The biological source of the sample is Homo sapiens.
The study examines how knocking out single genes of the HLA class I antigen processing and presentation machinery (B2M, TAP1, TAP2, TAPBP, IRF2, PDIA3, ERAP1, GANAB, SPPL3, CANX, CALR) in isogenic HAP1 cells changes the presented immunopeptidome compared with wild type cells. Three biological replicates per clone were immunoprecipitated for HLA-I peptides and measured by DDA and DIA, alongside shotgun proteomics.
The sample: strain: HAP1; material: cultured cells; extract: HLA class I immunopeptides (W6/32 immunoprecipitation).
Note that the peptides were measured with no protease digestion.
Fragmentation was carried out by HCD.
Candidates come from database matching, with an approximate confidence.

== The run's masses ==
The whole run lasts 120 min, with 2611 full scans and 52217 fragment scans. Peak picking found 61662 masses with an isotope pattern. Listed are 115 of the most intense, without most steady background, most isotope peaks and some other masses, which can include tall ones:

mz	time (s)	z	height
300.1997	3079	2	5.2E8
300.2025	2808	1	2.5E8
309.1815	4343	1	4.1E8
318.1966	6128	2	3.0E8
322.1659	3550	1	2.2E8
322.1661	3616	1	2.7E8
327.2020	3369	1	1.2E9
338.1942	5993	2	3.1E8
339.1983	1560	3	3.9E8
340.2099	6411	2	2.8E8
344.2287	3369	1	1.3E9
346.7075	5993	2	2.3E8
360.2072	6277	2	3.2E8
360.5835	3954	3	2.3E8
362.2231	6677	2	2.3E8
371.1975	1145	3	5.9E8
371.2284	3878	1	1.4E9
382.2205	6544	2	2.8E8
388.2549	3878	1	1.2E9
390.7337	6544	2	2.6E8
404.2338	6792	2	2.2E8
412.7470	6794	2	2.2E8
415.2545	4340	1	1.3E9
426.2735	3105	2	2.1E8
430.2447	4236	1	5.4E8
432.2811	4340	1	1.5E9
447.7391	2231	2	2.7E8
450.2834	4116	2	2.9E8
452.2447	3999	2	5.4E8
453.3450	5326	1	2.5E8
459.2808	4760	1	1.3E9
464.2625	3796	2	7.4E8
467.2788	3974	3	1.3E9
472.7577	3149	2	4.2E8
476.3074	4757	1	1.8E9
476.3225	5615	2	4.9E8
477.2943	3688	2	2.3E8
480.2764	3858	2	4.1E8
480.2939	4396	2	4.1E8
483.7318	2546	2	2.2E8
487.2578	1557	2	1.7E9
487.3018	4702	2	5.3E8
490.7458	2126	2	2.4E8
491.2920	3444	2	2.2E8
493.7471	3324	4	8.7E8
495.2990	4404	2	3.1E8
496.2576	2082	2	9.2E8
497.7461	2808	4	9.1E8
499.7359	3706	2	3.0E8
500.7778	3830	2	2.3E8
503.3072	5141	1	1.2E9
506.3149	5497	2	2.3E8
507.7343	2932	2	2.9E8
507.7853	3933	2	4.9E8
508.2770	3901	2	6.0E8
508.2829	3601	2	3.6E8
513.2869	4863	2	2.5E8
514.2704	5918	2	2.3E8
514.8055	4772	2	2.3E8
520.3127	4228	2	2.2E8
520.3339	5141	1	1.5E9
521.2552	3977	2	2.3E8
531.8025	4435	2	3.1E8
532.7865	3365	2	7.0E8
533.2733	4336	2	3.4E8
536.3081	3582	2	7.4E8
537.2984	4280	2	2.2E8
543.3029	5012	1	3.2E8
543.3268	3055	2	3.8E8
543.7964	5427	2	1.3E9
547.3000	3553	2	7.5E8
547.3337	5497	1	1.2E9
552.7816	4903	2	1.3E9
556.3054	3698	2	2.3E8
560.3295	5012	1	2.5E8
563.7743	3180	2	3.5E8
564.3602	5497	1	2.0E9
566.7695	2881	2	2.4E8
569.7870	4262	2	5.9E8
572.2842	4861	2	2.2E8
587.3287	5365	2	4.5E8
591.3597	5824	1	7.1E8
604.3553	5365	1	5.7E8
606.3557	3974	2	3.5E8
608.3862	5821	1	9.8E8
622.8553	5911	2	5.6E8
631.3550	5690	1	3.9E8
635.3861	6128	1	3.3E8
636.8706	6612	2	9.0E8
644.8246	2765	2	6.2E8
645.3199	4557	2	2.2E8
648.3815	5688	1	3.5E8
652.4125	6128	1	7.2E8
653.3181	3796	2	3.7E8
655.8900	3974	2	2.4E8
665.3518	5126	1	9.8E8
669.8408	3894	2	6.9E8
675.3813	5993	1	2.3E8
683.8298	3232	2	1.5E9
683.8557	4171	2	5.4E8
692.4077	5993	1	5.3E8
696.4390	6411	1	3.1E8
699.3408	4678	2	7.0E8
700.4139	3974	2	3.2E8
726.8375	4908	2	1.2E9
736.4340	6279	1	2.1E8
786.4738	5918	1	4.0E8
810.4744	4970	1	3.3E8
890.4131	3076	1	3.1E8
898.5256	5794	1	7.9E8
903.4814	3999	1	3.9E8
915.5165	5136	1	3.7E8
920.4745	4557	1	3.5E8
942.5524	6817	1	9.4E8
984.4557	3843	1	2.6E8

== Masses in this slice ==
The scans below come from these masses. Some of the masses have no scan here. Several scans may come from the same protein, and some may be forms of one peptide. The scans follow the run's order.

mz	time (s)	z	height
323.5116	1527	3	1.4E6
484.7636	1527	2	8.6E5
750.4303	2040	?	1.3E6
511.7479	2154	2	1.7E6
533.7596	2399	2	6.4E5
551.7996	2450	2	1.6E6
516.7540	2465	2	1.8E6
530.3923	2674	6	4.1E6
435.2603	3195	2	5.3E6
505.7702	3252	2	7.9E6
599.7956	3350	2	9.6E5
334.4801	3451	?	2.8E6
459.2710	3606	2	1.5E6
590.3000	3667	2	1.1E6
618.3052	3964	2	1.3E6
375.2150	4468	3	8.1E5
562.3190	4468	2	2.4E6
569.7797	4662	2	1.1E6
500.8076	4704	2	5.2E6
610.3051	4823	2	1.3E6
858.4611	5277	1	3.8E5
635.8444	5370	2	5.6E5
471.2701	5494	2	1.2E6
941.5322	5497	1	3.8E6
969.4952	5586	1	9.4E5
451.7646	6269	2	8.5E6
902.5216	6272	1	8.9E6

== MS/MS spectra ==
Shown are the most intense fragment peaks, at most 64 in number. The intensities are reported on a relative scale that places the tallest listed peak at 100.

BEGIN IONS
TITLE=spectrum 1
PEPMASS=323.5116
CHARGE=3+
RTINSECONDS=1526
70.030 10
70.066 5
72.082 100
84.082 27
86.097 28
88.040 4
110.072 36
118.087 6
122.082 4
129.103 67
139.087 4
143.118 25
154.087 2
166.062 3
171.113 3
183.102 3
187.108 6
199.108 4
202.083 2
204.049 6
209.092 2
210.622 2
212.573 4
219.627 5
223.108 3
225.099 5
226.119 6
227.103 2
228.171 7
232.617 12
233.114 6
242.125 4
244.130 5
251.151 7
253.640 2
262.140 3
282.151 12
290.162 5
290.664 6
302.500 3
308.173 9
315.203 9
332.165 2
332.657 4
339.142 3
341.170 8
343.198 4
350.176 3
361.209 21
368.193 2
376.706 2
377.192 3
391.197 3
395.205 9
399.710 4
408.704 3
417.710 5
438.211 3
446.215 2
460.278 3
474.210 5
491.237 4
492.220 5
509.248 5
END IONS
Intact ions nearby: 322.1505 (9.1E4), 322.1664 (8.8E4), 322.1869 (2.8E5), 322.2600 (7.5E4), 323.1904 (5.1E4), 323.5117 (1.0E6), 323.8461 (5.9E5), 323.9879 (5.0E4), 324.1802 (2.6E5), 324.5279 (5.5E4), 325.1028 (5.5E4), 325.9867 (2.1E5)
Explained peaks: 72.082: Imm-V, 84.082: Imm-K-NH3, 86.097: Imm-L/I, 88.040: Imm-D, 110.072: Imm-H, 118.087: y1, 143.118: a2, 171.113: b2, 202.083: internal SN, 225.099: internal HS, 228.171: internal VK, 233.114: y2, 244.130: internal KD, 251.151: internal LH, 290.162: b3-H2O, 308.173: b3, 339.142: internal HSN, 343.198: y3-H2O, 361.209: y3, 377.192: b4-H2O, 391.197: y7-NH3++, 395.205: b4, 399.710: y7++, 417.710: b8-NH3++, 438.211: internal HSNV, 460.278: y4, 491.237: b5-H2O, 492.220: b5-NH3, 509.248: b5
Ranking:
* GLHSNVKDV [99%]
Protein: Phosphofurin acidic cluster sorting protein 1 (PACS1, Q6VY07)

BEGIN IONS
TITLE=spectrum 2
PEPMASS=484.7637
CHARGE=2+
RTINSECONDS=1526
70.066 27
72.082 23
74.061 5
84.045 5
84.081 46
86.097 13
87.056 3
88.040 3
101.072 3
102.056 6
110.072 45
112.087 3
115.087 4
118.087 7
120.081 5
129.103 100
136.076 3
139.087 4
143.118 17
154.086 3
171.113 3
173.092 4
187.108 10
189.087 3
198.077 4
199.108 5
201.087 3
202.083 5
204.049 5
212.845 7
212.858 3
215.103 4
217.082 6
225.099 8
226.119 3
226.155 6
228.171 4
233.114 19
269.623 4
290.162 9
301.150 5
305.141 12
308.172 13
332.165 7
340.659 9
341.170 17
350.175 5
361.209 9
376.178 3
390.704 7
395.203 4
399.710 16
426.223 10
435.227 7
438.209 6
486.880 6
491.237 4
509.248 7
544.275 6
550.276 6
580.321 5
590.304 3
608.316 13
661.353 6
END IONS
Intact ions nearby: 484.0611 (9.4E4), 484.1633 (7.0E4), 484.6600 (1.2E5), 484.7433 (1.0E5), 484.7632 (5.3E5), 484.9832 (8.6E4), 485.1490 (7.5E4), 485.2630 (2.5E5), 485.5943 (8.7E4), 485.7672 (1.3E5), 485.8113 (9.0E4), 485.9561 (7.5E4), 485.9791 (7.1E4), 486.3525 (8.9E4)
Same neutral mass as scan 1, at another charge and at about the same time. The peaks in common include that scan's b2, b3, b4, b5, y1, y2, y3 and y7++.
Explained peaks: 72.082: Imm-V, 84.081: Imm-K-NH3, 86.097: Imm-L/I, 87.056: Imm-N, 88.040: Imm-D, 110.072: Imm-H, 118.087: y1, 143.118: a2, 171.113: b2, 215.103: y2-H2O, 233.114: y2, 290.162: b3-H2O, 301.150: internal SNV, 308.172: b3, 361.209: y3, 390.704: y7-H2O++, 395.203: b4, 399.710: y7++, 426.223: b8++, 438.209: internal HSNV, 491.237: b5-H2O, 509.248: b5, 580.321: a6, 590.304: b6-H2O, 608.316: b6, 661.353: y6
Ranking:
* GLHSNVKDV [99%]
Protein: Phosphofurin acidic cluster sorting protein 1 (PACS1, Q6VY07)

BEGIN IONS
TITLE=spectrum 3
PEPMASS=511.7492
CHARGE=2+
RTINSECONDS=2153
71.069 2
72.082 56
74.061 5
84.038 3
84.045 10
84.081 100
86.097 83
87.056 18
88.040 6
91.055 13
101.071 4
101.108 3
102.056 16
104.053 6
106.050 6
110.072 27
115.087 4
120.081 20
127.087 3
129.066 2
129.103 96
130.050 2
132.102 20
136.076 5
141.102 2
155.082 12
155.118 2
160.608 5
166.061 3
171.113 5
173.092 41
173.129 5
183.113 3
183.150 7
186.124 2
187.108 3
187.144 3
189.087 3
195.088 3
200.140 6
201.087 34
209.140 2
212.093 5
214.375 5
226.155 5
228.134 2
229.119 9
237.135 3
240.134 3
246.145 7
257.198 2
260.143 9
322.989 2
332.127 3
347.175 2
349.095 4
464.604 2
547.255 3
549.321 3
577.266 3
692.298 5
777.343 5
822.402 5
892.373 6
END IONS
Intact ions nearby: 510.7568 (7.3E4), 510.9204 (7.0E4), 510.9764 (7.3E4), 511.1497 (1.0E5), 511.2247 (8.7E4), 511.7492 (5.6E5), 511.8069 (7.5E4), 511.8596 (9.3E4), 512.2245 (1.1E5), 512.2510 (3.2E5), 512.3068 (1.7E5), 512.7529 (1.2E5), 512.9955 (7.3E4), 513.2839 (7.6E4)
Explained peaks: 74.061: Imm-T, 84.045: Imm-E-H2O, 84.081: Imm-K-NH3, 86.097: Imm-L/I, 87.056: Imm-N, 101.108: Imm-K, 102.056: Imm-E, 104.053: Imm-M, 132.102: y1, 173.092: a2, 201.087: b2, 228.134: y2-H2O, 229.119: y2-NH3, 246.145: y2, 332.127: b3, 347.175: internal MKS, 547.255: b5, 777.343: b7, 822.402: y7
Ranking:
* AEMKSTENL [98%]
Protein: 5'-3' DNA helicase ZGRF1 (ZGRF1, Q86YA3)

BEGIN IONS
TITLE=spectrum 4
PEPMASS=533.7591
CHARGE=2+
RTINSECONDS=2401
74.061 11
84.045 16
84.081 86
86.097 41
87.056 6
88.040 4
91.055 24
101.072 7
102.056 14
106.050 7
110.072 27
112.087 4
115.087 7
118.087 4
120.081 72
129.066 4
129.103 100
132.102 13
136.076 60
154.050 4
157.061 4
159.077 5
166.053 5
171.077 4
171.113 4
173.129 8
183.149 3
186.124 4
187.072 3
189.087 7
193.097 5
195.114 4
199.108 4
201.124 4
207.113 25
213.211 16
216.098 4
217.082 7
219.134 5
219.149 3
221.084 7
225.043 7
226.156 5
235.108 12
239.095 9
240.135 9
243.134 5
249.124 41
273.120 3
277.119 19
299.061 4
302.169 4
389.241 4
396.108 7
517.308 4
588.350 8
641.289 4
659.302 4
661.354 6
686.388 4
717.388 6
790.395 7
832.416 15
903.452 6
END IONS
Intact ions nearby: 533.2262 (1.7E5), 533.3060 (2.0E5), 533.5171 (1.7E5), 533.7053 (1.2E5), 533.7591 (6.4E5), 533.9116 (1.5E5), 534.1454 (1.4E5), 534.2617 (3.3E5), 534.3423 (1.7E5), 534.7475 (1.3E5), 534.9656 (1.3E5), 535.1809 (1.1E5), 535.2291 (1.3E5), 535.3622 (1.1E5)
Explained peaks: 84.045: Imm-E-H2O, 84.081: Imm-K-NH3, 86.097: Imm-L/I, 101.072: Imm-Q, 102.056: Imm-E, 120.081: Imm-F, 132.102: y1, 243.134: y2-H2O, 249.124: a2, 273.120: internal GSQ, 277.119: b2, 389.241: y3, 661.354: y6, 790.395: y7
Ranking:
* FEEGSQKEL [85%]
Protein: VPS35 endosomal protein-sorting factor-like (VPS35L, Q7Z3J2)

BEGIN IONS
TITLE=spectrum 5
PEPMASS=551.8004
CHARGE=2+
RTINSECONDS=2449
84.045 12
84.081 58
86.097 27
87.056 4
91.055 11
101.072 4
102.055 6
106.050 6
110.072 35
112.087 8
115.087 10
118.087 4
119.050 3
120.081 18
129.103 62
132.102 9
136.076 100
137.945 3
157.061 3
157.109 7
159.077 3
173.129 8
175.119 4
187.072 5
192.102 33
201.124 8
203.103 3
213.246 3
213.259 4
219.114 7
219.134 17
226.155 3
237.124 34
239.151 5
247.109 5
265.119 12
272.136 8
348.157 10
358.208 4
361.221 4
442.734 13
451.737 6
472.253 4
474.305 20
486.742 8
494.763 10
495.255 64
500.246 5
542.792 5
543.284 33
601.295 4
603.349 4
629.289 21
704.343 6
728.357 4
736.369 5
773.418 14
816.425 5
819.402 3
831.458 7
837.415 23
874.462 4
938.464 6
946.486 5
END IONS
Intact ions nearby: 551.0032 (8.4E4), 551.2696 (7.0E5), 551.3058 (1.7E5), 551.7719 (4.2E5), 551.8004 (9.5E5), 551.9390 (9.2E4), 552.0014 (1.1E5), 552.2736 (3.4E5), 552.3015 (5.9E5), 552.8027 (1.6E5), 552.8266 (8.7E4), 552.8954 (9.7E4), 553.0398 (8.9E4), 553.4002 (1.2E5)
Explained peaks: 84.045: Imm-E-H2O, 86.097: Imm-L/I, 102.055: Imm-E, 112.087: Imm-R-NH3, 132.102: y1, 201.124: y2-H2O, 219.134: y2, 272.136: b2, 358.208: y3-NH3, 442.734: b7++, 472.253: a4, 474.305: y4, 500.246: b4, 542.792: precursor-H2O++, 543.284: precursor-NH3++, 601.295: a5, 603.349: y5, 629.289: b5, 728.357: b6, 831.458: y7, 946.486: y8
Ranking:
* RDVEEVRSL [99%]
Protein: Serine/threonine-protein phosphatase 6 regulatory ankyrin repeat subunit C (ANKRD52, Q8NB46)

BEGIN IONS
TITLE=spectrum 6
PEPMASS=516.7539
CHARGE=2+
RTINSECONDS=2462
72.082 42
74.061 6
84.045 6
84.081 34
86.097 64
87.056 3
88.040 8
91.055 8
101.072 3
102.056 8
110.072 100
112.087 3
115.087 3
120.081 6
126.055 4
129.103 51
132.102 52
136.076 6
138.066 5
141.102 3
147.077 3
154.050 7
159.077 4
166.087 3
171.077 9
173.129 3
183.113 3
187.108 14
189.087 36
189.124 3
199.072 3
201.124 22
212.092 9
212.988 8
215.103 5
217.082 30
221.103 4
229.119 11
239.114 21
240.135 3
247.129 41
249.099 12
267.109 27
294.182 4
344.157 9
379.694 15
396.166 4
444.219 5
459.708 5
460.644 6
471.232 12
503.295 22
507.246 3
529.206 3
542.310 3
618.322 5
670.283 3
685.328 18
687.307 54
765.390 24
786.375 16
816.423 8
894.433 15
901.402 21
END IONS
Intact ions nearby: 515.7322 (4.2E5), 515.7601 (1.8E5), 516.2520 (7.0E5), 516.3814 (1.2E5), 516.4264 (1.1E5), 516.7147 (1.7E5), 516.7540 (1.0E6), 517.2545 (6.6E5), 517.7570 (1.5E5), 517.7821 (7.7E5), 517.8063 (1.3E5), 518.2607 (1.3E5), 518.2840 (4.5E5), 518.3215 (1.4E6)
Explained peaks: 72.082: Imm-V, 84.045: Imm-E-H2O, 86.097: Imm-L/I, 88.040: Imm-D, 101.072: Imm-Q, 102.056: Imm-E, 112.087: Imm-R-NH3, 132.102: y1, 187.108: internal DV-CO, 189.087: a2, 199.072: b2-H2O, 215.103: internal DV, 217.082: b2, 229.119: y2-H2O, 247.129: y2, 344.157: b6++, 444.219: b4, 471.232: internal ARQD, 670.283: b6-NH3, 687.307: b6, 786.375: b7, 816.423: y7, 901.402: b8
Ranking:
* SEARQDVDL [99%]
Protein: Microtubule-associated protein 1B (MAP1B, P46821)

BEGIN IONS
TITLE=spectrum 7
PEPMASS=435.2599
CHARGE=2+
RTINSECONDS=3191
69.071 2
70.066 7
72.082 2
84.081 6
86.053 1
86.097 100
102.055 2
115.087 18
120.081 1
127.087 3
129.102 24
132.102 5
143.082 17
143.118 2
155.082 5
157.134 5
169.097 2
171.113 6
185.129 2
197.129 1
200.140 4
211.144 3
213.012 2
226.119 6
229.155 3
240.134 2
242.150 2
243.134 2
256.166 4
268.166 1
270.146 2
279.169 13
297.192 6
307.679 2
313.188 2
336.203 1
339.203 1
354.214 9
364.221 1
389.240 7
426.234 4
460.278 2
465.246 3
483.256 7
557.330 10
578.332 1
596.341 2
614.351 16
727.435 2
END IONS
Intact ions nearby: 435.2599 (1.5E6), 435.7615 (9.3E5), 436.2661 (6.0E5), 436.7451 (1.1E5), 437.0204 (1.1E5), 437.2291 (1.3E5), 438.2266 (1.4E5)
Explained peaks: 70.066: Imm-P, 84.081: Imm-K-NH3, 86.097: Imm-L/I, 102.055: Imm-E, 115.087: a2, 127.087: internal GP-CO, 132.102: y1, 143.082: b2, 143.118: internal IG-CO, 155.082: internal GP, 157.134: internal AI-CO, 169.097: internal PA, 171.113: internal IG, 185.129: internal AI, 200.140: internal AK, 226.119: internal GPA, 242.150: internal AIG, 243.134: y2-H2O, 256.166: b3, 268.166: internal IGP, 279.169: y5++, 297.192: internal PAK, 307.679: y6++, 313.188: b4, 339.203: internal AIGP, 354.214: internal GPAK, 364.221: y7++, 389.240: y3, 426.234: internal PAKE, 460.278: y4, 557.330: y5, 596.341: y6-H2O, 614.351: y6, 727.435: y7
Ranking:
* AAIGPAKEL [99%]
Protein: Microtubule-associated protein 1B (MAP1B, P46821)

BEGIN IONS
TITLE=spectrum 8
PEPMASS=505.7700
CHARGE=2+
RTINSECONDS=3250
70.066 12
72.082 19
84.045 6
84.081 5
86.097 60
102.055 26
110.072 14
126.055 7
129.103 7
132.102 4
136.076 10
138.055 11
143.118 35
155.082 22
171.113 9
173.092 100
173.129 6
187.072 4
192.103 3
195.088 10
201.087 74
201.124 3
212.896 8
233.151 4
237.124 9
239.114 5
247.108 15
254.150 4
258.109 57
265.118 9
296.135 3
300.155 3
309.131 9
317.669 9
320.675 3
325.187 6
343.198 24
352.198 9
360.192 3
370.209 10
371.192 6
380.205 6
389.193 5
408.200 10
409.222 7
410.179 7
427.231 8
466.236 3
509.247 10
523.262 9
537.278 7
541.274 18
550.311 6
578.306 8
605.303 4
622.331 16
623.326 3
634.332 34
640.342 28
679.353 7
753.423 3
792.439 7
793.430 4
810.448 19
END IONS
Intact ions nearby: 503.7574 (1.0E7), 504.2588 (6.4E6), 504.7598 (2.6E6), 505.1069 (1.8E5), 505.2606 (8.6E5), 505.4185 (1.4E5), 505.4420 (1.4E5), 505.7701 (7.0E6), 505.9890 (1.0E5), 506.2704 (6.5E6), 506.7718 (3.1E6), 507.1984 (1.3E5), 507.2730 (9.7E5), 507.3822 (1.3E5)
Explained peaks: 72.082: Imm-V, 84.045: Imm-E-H2O, 86.097: Imm-L/I, 102.055: Imm-E, 110.072: Imm-H, 132.102: y1, 143.118: internal GI-CO, 171.113: internal GI, 173.092: a2, 187.072: internal EG, 195.088: internal GH, 201.087: b2, 233.151: y2, 239.114: internal HT, 258.109: b3, 296.135: internal GHT, 300.155: internal EGI, 309.131: internal NGH, 320.675: y6++, 343.198: a4, 352.198: y3-H2O, 370.209: y3, 371.192: b4, 408.200: internal VNGH, 409.222: y4-H2O, 410.179: internal NGHT, 427.231: y4, 523.262: y5-H2O, 541.274: y5, 622.331: y6-H2O, 640.342: y6, 753.423: y7, 792.439: y8-H2O, 810.448: y8
Ranking:
* AEGIVNGHTL [99%]
Protein: Elongator complex protein 4 (ELP4, Q96EB1)

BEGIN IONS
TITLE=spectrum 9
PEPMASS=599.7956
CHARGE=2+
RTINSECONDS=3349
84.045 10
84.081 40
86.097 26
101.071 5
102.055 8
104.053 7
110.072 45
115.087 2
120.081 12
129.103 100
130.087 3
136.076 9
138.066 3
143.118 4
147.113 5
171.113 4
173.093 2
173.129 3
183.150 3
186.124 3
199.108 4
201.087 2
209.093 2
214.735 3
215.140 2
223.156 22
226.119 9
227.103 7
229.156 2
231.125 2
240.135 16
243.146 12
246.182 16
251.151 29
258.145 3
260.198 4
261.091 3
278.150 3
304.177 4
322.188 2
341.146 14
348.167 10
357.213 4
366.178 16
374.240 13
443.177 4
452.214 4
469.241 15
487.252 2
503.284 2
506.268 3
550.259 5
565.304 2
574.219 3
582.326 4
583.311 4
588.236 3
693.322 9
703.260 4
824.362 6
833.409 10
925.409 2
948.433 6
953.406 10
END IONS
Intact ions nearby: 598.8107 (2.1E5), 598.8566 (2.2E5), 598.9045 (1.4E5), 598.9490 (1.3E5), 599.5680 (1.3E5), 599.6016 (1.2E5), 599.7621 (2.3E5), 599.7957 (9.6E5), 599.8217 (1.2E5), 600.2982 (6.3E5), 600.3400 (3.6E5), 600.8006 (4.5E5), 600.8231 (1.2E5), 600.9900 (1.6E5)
Explained peaks: 84.045: Imm-E-H2O, 84.081: Imm-K-NH3, 86.097: Imm-L/I, 102.055: Imm-E, 104.053: Imm-M, 110.072: Imm-H, 223.156: a2, 229.156: y2-NH3, 246.182: y2, 251.151: b2, 348.167: b3-H2O, 357.213: y3-H2O, 366.178: b3, 443.177: internal DPTE, 506.268: y4, 588.236: internal PTEME, 693.322: b6, 824.362: b7, 833.409: y7, 925.409: a8, 948.433: y8, 953.406: b8
Ranking:
* HLDPTEMEKV [99%]
Protein: Heat shock 70 kDa protein 4L (HSPA4L, O95757)

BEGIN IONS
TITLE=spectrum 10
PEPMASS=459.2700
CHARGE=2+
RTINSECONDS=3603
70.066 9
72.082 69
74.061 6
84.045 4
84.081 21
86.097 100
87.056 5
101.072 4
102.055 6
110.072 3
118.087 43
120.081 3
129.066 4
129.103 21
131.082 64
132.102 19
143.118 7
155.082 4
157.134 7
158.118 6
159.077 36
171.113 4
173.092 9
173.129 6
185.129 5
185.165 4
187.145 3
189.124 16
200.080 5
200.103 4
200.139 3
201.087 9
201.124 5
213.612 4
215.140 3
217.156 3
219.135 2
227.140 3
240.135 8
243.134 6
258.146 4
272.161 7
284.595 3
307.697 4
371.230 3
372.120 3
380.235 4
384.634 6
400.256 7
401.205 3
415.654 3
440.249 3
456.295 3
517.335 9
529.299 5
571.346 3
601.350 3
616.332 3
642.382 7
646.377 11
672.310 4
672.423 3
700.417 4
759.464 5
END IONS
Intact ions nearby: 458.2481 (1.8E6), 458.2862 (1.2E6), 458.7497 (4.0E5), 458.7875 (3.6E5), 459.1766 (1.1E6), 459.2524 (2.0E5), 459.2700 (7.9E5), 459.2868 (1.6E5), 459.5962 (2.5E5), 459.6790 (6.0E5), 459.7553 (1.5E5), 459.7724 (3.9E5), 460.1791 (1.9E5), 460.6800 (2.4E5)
Explained peaks: 84.045: Imm-E-H2O, 84.081: Imm-K-NH3, 86.097: Imm-L/I, 102.055: Imm-E, 131.082: a2, 132.102: y1, 157.134: internal AI-CO, 159.077: b2, 171.113: y2-H2O, 173.129: internal SI-CO, 185.129: internal AI, 189.124: y2, 201.124: internal SI, 215.140: internal IE-CO, 240.135: internal EK-H2O, 243.134: internal IE, 258.146: internal EK, 272.161: b3, 371.230: y4-H2O, 380.235: y7++, 401.205: b4, 517.335: y5, 529.299: b5, 616.332: b6, 646.377: y6, 759.464: y7
Ranking:
* SAIEKSIGI [65%]
* SALEKSLAV [20%]

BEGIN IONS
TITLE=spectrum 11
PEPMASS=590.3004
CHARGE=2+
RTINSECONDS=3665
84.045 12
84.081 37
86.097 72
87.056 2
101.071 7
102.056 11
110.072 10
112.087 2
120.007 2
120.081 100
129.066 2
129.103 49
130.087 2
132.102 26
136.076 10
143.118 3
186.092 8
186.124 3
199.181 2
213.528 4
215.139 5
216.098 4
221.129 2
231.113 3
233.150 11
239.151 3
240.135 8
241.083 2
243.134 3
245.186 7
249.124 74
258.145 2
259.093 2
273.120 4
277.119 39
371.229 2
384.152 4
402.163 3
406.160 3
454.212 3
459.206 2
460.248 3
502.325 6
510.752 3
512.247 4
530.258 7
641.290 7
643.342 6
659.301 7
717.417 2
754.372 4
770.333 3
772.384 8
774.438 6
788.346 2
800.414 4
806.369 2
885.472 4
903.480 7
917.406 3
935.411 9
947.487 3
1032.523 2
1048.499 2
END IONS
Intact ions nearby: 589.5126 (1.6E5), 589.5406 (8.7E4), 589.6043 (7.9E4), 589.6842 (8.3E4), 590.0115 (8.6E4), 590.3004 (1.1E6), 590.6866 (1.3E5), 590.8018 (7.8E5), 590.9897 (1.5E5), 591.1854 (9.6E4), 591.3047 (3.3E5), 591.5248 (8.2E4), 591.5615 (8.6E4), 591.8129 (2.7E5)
Against scan 4, this peptide measures about 113.08 Da heavier. Shared peaks include scan 4's b2 and y1. Moved by the same mass: scan 4's y3 to 502.325 (y4 here), y6 to 774.438 (y7 here), y7 to 903.480 (y8 here).
Explained peaks: 84.045: Imm-E-H2O, 84.081: Imm-K-NH3, 86.097: Imm-L/I, 101.071: Imm-Q, 102.056: Imm-E, 120.081: Imm-F, 132.102: y1, 215.139: internal EL-CO, 216.098: internal SQ, 240.135: internal KE-H2O, 241.083: internal EE-H2O, 243.134: internal EL, 245.186: y2, 249.124: a2, 258.145: internal KE, 259.093: internal EE, 273.120: internal GSQ, 277.119: b2, 371.229: internal KEL, 402.163: internal EGSQ, 406.160: b3, 459.206: b8-H2O++, 502.325: y4, 717.417: y6, 774.438: y7, 806.369: b7, 885.472: y8-H2O, 903.480: y8, 917.406: b8-H2O, 935.411: b8, 1032.523: y9, 1048.499: b9
Ranking:
* FEEGSQKELL [99%]
Protein: VPS35 endosomal protein-sorting factor-like (VPS35L, Q7Z3J2)

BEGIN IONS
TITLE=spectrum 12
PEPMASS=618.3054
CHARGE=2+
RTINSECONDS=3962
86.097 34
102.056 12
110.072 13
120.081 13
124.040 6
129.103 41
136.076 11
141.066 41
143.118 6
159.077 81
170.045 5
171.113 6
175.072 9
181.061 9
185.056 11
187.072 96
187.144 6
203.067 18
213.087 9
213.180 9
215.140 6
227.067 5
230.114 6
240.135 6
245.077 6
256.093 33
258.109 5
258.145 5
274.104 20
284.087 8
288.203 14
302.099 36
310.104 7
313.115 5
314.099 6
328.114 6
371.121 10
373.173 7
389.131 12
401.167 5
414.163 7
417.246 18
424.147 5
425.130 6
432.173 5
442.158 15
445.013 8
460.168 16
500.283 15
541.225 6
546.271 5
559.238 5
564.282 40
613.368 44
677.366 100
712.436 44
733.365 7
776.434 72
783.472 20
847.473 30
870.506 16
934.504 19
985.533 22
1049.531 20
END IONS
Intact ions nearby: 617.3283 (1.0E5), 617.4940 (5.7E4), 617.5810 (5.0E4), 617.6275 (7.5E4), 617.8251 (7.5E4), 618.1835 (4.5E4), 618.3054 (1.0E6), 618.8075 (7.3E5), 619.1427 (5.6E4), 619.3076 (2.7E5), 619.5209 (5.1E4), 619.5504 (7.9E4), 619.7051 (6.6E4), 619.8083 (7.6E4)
Explained peaks: 86.097: Imm-L/I, 102.056: Imm-E, 143.118: internal AV-CO, 159.077: a2, 171.113: internal AV, 175.072: internal DS-CO, 185.056: internal DS-H2O, 187.072: b2, 203.067: internal DS, 227.067: internal ED-H2O, 240.135: internal SAV-H2O, 245.077: internal ED, 258.145: internal SAV, 274.104: a3, 284.087: b3-H2O, 288.203: y2, 302.099: b3, 371.121: b4-H2O, 373.173: internal DSAV, 389.131: b4, 417.246: y3, 432.173: a5, 442.158: b5-H2O, 460.168: b5, 500.283: y4-CH4SO, 541.225: b6-H2O, 546.271: y4-H2O, 559.238: b6, 564.282: y4, 613.368: y5-CH4SO, 677.366: y5, 712.436: y6-CH4SO, 776.434: y6, 783.472: y7-CH4SO, 847.473: y7, 870.506: y8-CH4SO, 934.504: y8, 985.533: y9-CH4SO, 1049.531: y9
Ranking:
* GEDSAVLM[Oxidation]ERL [99%]
Protein: Eukaryotic translation initiation factor 3 subunit C-like protein (EIF3CL, B5ME19) (or a close relative)

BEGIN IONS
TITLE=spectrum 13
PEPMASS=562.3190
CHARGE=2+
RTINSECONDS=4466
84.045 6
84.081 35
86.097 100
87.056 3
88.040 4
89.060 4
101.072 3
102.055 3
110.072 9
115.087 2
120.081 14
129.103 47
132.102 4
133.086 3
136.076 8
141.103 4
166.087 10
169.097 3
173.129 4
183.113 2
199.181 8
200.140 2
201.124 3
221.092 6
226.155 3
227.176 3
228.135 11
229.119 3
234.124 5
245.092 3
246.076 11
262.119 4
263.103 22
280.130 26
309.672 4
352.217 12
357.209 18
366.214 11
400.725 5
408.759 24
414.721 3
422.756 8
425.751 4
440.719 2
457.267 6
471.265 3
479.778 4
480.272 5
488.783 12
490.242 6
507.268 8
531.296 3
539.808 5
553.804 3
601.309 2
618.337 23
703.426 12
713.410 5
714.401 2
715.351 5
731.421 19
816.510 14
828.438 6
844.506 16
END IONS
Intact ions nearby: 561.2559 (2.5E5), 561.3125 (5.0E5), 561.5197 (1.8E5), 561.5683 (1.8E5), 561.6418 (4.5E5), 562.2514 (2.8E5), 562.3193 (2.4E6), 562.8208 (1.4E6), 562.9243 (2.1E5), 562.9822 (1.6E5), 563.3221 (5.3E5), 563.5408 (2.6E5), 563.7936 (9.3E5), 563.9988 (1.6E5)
Explained peaks: 84.045: Imm-E-H2O, 84.081: Imm-K-NH3, 86.097: Imm-L/I, 87.056: Imm-N, 102.055: Imm-E, 120.081: Imm-F, 166.087: y1, 199.181: internal II-CO, 200.140: internal IN-CO, 227.176: internal II, 228.135: internal IN, 262.119: y2-H2O, 263.103: y2-NH3, 280.130: y2, 309.672: b5++, 357.209: b6-H2O++, 366.214: b6++, 422.756: b7++, 471.265: b8-NH3++, 479.778: b8++, 490.242: b4, 553.804: precursor-NH3++, 601.309: b5-NH3, 618.337: b5, 703.426: a6, 713.410: b6-H2O, 714.401: b6-NH3, 731.421: b6, 816.510: a7, 844.506: b7
Ranking:
* REFGKIINF [99%]
Protein: Intermembrane lipid transfer protein VPS13A (VPS13A, Q96RL7)

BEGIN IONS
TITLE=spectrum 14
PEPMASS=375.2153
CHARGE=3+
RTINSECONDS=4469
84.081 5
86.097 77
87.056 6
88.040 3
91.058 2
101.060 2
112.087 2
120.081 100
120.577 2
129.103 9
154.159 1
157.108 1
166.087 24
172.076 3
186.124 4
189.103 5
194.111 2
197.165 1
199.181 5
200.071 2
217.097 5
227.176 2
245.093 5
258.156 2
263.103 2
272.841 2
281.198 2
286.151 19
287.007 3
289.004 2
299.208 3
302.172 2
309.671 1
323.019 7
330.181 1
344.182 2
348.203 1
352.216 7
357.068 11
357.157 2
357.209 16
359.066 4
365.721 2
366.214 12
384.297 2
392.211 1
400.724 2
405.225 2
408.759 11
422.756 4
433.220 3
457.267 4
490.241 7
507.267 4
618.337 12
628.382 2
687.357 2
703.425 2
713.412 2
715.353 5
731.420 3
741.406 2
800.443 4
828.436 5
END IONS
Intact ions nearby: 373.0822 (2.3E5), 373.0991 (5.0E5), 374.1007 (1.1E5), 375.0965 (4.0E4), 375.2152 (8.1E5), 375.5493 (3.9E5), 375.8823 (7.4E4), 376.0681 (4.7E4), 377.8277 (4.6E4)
Same neutral mass as scan 13, in a different charge state and at about the same time. Shared peaks include scan 13's b4, b5, b5++, b6, b6++, b7++ and y1.
Explained peaks: 84.081: Imm-K-NH3, 86.097: Imm-L/I, 87.056: Imm-N, 112.087: Imm-R-NH3, 120.081: Imm-F, 166.087: y1, 186.124: internal GK, 199.181: internal II-CO, 227.176: internal II, 258.156: a2, 263.103: y2-NH3, 286.151: b2, 299.208: internal GKI, 309.671: b5++, 357.209: b6-H2O++, 366.214: b6++, 405.225: a3, 422.756: b7++, 433.220: b3, 490.241: b4, 618.337: b5, 703.425: a6, 713.412: b6-H2O, 731.420: b6
Ranking:
* REFGKIINF [99%]
Protein: Intermembrane lipid transfer protein VPS13A (VPS13A, Q96RL7)

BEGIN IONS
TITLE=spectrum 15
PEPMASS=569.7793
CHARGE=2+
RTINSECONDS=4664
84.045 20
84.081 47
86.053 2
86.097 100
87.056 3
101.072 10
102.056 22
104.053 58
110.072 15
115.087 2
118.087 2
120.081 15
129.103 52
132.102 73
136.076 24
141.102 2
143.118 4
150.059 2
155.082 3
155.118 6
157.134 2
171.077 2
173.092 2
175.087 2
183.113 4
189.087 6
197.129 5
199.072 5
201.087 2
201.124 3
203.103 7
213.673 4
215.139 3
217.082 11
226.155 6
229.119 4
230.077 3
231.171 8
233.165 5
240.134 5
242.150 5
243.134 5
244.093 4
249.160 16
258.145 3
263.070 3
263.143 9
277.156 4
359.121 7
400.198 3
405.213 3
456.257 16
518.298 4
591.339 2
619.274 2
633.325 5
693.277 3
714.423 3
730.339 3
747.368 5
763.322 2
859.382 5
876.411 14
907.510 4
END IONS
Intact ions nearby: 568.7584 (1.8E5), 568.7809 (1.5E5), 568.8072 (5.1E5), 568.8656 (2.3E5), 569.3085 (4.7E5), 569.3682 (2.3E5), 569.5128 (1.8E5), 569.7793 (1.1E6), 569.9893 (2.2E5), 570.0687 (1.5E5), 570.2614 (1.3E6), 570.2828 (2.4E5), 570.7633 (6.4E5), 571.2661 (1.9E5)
Explained peaks: 84.045: Imm-E-H2O, 84.081: Imm-K-NH3, 86.097: Imm-L/I, 87.056: Imm-N, 102.056: Imm-E, 104.053: Imm-M, 120.081: Imm-F, 132.102: y1, 201.124: internal ID-CO, 229.119: internal ID, 230.077: internal DN, 240.134: b2-H2O, 244.093: internal NE, 258.145: b2, 263.143: y2, 359.121: internal DNE, 405.213: b3, 518.298: b4, 633.325: b5, 730.339: b6-NH3, 747.368: b6, 859.382: b7-NH3, 876.411: b7
Ranking:
* KEFIDNEMI [85%]
* KEFIDNEML [15%]
Protein: Protein phosphatase Slingshot homolog 2 (SSH2, Q76I76) (or a close relative)

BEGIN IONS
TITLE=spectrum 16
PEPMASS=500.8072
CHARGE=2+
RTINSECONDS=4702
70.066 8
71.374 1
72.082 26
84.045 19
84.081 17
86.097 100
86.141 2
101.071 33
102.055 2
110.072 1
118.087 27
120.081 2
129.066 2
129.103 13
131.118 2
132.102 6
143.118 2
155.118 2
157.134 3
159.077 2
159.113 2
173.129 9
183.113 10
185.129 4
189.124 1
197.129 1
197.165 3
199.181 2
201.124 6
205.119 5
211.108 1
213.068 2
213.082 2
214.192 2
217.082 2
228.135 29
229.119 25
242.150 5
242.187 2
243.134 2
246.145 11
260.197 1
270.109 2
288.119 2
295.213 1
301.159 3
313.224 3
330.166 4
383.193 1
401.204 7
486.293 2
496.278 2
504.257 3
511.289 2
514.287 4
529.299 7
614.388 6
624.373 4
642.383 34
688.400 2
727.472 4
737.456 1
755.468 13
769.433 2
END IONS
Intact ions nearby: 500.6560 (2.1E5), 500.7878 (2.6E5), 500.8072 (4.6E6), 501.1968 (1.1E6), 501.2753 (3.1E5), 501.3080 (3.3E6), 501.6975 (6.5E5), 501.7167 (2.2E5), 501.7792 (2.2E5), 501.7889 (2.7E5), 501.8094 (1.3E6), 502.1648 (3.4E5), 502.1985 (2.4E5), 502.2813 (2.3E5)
Explained peaks: 72.082: Imm-V, 84.045: Imm-E-H2O, 84.081: Imm-K-NH3, 86.097: Imm-L/I, 101.071: Imm-Q, 102.055: Imm-E, 118.087: y1, 157.134: internal LA-CO, 159.077: internal AS, 185.129: internal LA, 214.192: a2, 217.082: internal SE, 228.135: y2-H2O, 229.119: y2-NH3, 242.150: internal IQ, 242.187: b2, 243.134: internal EL, 246.145: y2, 270.109: internal ASE-H2O, 288.119: internal ASE, 295.213: b3-H2O, 313.224: b3, 330.166: internal SEL, 401.204: internal LASE, 511.289: b5-H2O, 529.299: b5, 614.388: a6, 624.373: b6-H2O, 642.383: b6, 727.472: a7, 737.456: b7-H2O, 755.468: b7
Ranking:
* KLASELIQV [99%]
Protein: 5'-3' DNA helicase ZGRF1 (ZGRF1, Q86YA3)

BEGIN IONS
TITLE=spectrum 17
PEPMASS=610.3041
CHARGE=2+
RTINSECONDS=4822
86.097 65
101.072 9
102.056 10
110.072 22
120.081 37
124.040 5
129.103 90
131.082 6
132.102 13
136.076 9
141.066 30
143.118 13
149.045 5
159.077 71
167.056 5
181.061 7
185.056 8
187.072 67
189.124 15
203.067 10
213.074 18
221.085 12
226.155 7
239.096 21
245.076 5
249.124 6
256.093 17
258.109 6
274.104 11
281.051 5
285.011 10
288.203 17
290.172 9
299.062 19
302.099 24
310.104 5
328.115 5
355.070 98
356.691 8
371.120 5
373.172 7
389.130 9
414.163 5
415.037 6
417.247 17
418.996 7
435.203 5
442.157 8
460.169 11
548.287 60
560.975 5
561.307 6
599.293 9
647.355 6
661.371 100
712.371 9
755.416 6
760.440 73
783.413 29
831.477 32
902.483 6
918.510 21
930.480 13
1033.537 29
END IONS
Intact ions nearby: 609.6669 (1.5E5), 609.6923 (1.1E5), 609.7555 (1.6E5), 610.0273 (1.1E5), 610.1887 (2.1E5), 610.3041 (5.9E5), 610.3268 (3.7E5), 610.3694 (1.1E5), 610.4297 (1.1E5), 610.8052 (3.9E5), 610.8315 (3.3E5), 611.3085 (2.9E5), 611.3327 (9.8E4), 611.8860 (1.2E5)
Against scan 12, the neutral mass is about 16.00 Da lighter. The peaks in common include that scan's b2, b3, b4, b5, y2 and y3. Moved by the same mass: scan 12's y4 to 548.287, y5 to 661.371, y6 to 760.440, y7 to 831.477, y8 to 918.510.
Explained peaks: 86.097: Imm-L/I, 102.056: Imm-E, 132.102: y1, 159.077: a2, 185.056: internal DS-H2O, 187.072: b2, 203.067: internal DS, 245.076: internal ED, 274.104: a3, 288.203: y2, 302.099: b3, 371.120: b4-H2O, 373.172: internal DSAV, 389.130: b4, 417.247: y3, 442.157: b5-H2O, 460.169: b5, 548.287: y4, 661.371: y5, 760.440: y6, 831.477: y7, 918.510: y8, 1033.537: y9
Ranking:
* GEDSAVLMERL [99%]
Protein: Eukaryotic translation initiation factor 3 subunit C-like protein (EIF3CL, B5ME19) (or a close relative)

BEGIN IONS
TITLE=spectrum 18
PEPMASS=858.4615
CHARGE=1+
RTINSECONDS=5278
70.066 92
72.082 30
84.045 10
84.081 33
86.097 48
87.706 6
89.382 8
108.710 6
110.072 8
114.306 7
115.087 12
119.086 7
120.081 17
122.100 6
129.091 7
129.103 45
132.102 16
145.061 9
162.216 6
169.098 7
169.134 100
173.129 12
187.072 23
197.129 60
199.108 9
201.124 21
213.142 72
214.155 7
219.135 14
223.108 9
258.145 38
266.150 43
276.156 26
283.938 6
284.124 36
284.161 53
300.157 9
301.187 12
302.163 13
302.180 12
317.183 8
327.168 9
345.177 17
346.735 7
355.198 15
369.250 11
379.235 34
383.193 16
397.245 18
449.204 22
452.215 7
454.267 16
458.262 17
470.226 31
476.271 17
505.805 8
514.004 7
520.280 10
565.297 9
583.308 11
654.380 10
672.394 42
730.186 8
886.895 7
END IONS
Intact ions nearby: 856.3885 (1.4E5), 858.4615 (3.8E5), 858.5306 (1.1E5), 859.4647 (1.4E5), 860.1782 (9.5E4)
Explained peaks: 70.066: Imm-P, 72.082: Imm-V, 84.045: Imm-E-H2O, 86.097: Imm-L/I, 132.102: y1, 187.072: b2, 201.124: y2-H2O, 219.135: y2, 258.145: y3-H2O, 266.150: internal PVS-H2O, 276.156: y3, 284.124: b3, 284.161: internal PVS, 345.177: internal SLGS, 355.198: a4, 383.193: b4, 397.245: internal PVSL, 452.215: b5-H2O, 454.267: internal PVSLG, 458.262: y5-H2O, 470.226: b5, 476.271: y5, 565.297: b6-H2O, 583.308: b6, 654.380: y7-H2O, 672.394: y7
Ranking:
* GEPVSLGSL [99%]
Protein: Glutathione peroxidase 1 (GPX1, P07203)

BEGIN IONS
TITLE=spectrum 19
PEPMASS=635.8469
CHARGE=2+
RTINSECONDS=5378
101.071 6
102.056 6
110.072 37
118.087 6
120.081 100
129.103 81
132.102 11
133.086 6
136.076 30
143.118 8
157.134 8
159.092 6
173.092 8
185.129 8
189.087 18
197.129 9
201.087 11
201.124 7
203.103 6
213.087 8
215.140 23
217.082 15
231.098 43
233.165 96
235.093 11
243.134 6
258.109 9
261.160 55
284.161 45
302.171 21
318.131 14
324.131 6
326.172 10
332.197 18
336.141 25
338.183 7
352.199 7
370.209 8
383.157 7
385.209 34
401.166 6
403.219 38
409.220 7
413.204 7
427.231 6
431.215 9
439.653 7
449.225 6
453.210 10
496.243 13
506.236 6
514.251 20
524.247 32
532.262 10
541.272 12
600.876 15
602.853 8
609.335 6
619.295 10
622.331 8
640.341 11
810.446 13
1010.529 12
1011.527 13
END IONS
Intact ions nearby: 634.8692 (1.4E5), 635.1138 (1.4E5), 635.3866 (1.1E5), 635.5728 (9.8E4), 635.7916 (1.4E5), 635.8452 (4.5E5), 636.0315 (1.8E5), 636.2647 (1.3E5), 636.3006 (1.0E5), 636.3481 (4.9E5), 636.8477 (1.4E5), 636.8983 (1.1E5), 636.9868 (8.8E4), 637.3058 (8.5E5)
Compared with scan 8, this peptide measures about 260.15 Da heavier. The peaks in common include scan 8's y1, y3, y4, y5, y6 and y8.
Explained peaks: 102.056: Imm-E, 110.072: Imm-H, 120.081: Imm-F, 132.102: y1, 157.134: internal LA-CO, 173.092: internal AE-CO, 185.129: internal LA, 201.087: internal AE, 215.140: y2-H2O, 233.165: a2, 258.109: internal AEG, 261.160: b2, 332.197: b3, 352.199: y3-H2O, 370.209: y3, 409.220: y4-H2O, 427.231: y4, 524.247: y5-NH3, 541.272: y5, 622.331: y6-H2O, 640.341: y6, 810.446: y8, 1010.529: y10, 1011.527: y10 isotope
Ranking:
* FLAEGIVNGHTL [99%]
Protein: Elongator complex protein 4 (ELP4, Q96EB1)

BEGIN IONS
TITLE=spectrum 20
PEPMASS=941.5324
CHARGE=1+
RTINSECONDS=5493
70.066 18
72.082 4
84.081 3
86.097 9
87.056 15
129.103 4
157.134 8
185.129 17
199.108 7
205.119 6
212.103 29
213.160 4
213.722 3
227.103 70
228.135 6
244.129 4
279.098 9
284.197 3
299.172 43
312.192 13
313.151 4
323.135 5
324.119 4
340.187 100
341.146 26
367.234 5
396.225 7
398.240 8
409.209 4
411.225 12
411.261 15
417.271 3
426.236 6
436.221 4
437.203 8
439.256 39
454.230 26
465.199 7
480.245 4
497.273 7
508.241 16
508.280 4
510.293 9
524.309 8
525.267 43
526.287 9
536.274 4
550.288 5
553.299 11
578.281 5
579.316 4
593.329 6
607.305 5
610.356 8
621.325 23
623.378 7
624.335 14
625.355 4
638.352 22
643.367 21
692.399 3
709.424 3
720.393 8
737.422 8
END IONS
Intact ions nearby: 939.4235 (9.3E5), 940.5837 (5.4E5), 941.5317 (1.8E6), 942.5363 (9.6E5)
Explained peaks: 70.066: Imm-P, 72.082: Imm-V, 86.097: Imm-L/I, 87.056: Imm-N, 157.134: a2, 185.129: b2, 205.119: y2, 299.172: b3, 323.135: internal NPE-H2O, 340.187: internal PEI, 341.146: internal NPE, 396.225: b4, 417.271: y4, 439.256: internal PEIV, 454.230: internal LNPE, 497.273: a5, 508.241: b5-NH3, 525.267: b5, 526.287: internal PEIVS, 610.356: a6, 621.325: b6-NH3, 625.355: y6-H2O, 638.352: b6, 643.367: y6, 709.424: a7, 720.393: b7-NH3, 737.422: b7
Ranking:
* ALNPEIVSV [99%]
Protein: Phosphatidylinositol N-acetylglucosaminyltransferase subunit A (PIGA, P37287)

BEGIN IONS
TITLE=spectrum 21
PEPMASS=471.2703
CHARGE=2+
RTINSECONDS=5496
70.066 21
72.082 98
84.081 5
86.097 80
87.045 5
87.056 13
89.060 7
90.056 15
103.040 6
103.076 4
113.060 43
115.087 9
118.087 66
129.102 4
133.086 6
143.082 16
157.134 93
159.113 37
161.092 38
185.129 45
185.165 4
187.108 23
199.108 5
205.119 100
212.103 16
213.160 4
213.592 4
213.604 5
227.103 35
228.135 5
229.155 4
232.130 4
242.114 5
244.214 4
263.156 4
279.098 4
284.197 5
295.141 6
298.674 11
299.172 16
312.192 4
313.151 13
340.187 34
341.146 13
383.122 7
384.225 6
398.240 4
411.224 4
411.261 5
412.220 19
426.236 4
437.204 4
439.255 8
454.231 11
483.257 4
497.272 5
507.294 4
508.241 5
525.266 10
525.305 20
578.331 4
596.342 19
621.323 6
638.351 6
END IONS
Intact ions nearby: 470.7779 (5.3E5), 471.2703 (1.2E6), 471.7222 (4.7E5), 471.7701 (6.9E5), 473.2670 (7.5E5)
The same neutral mass as scan 20, at another charge and at about the same time. Shared peaks include that scan's b2, b3, b5, b6 and y2.
Explained peaks: 70.066: Imm-P, 72.082: Imm-V, 86.097: Imm-L/I, 87.056: Imm-N, 118.087: y1, 157.134: a2, 185.129: b2, 185.165: internal IV-CO, 187.108: y2-H2O, 199.108: internal PE-CO, 205.119: y2, 212.103: internal NP, 213.160: internal IV, 227.103: internal PE, 228.135: internal LN, 299.172: b3, 340.187: internal PEI, 341.146: internal NPE, 439.255: internal PEIV, 454.231: internal LNPE, 497.272: a5, 508.241: b5-NH3, 525.266: b5, 621.323: b6-NH3, 638.351: b6
Ranking:
* ALNPEIVSV [99%]
Protein: Phosphatidylinositol N-acetylglucosaminyltransferase subunit A (PIGA, P37287)

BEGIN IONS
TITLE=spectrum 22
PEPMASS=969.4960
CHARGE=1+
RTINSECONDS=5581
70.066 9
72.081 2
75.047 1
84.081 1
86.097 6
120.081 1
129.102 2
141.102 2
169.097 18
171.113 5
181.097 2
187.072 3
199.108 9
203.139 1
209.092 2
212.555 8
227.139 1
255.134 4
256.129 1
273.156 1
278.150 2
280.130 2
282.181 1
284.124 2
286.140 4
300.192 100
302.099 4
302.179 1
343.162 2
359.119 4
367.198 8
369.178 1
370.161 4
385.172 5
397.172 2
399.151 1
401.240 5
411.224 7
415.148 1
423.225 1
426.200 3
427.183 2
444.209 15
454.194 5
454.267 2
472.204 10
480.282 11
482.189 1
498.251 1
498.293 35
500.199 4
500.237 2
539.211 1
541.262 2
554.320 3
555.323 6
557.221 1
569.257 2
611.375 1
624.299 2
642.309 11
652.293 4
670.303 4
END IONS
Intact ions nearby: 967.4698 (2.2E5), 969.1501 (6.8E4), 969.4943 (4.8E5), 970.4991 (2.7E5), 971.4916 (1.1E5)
Explained peaks: 70.066: Imm-P, 86.097: Imm-L/I, 141.102: internal PA-CO, 169.097: internal PA, 171.113: internal GL, 181.097: internal PT-H2O, 187.072: b2, 199.108: internal PT, 203.139: y2, 282.181: y3-H2O, 286.140: internal DGL, 300.192: y3, 302.099: b3, 359.119: b4, 367.198: internal PTPA, 401.240: y4, 444.209: a5, 454.194: b5-H2O, 472.204: b5, 480.282: y5-H2O, 498.293: y5, 541.262: a6, 569.257: b6, 611.375: y6, 642.309: a7, 652.293: b7-H2O, 670.303: b7
Ranking:
* GEDGLPTPAL [99%]
Protein: Neuferricin (CYB5D2, Q8WUJ1)

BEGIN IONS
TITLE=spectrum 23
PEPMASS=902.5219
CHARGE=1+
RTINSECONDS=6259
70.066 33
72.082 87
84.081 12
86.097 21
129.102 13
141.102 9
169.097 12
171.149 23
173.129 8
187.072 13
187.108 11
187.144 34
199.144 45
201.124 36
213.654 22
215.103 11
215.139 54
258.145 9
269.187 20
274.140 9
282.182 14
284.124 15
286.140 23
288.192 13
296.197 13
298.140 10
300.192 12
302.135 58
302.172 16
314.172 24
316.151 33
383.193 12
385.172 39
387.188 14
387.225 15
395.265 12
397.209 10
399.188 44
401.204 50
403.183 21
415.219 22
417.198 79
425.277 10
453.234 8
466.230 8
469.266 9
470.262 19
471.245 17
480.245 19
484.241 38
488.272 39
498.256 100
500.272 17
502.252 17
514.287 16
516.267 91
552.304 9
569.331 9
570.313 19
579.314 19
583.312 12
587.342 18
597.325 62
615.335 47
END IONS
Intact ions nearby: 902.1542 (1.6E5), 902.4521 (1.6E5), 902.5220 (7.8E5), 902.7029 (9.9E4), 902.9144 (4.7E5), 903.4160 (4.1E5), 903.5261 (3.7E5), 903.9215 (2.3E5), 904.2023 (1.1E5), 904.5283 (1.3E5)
Explained peaks: 72.082: Imm-V, 86.097: Imm-L/I, 187.144: a2, 215.139: b2, 284.124: internal SDV-H2O, 288.192: y3, 298.140: internal LSD-H2O, 302.135: internal SDV, 302.172: b3, 314.172: internal DVV, 316.151: internal LSD, 399.188: b4-H2O, 401.204: internal SDVV, 415.219: internal LSDV, 417.198: b4, 488.272: a5, 498.256: b5-H2O, 516.267: b5, 587.342: a6, 597.325: b6-H2O, 615.335: b6
Ranking:
* TLSDVVVGL [99%]
Protein: Elongator complex protein 4 (ELP4, Q96EB1)

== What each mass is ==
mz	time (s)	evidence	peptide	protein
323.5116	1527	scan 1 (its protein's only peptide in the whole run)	GLHSNVKDV	PACS1 (rests on one peptide)
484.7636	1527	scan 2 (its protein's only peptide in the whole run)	GLHSNVKDV	PACS1 (rests on one peptide)
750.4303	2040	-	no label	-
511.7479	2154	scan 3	AEMKSTENL	ZGRF1
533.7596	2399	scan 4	FEEGSQKEL	VPS35L
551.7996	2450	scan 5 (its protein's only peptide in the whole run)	RDVEEVRSL	ANKRD52 (rests on one peptide)
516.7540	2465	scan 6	SEARQDVDL	MAP1B
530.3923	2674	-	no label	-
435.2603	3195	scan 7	AAIGPAKEL	MAP1B
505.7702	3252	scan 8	AEGIVNGHTL	ELP4
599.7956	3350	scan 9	HLDPTEMEKV	HSPA4L
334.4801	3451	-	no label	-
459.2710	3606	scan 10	SAIEKSIGI (uncertain)	-
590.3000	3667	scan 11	FEEGSQKELL	VPS35L
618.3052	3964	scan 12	GEDSAVLM[Oxidation]ERL	EIF3CL (or a close relative)
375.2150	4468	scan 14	REFGKIINF	VPS13A
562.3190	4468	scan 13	REFGKIINF	VPS13A
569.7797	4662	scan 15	KEFIDNEMI	SSH2 (or a close relative)
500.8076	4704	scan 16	KLASELIQV	ZGRF1
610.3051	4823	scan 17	GEDSAVLMERL	EIF3CL (or a close relative)
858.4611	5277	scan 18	GEPVSLGSL	GPX1
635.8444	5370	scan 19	FLAEGIVNGHTL	ELP4
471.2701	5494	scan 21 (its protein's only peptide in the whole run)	ALNPEIVSV	PIGA (rests on one peptide)
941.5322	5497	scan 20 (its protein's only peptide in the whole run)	ALNPEIVSV	PIGA (rests on one peptide)
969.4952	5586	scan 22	GEDGLPTPAL	CYB5D2
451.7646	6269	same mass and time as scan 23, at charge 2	TLSDVVVGL	ELP4
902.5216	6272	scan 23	TLSDVVVGL	ELP4

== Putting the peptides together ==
- Scans 3 and 16: 2 peptides of 5'-3' DNA helicase ZGRF1 (ZGRF1, Q86YA3). These scans cover residues 303-311 and 1604-1612 of its 2104 residues.
- Scans 4 and 11: 2 peptides of VPS35 endosomal protein-sorting factor-like (VPS35L, Q7Z3J2). These scans cover residues 168-177 of its 963 residues.
- Scans 6 and 7: 2 peptides of Microtubule-associated protein 1B (MAP1B, P46821). These scans cover residues 815-823 and 2074-2082 of its 2468 residues.
- Scans 8, 19 and 23: 3 peptides of Elongator complex protein 4 (ELP4, Q96EB1). These scans cover residues 102-113 and 319-327 of its 424 residues.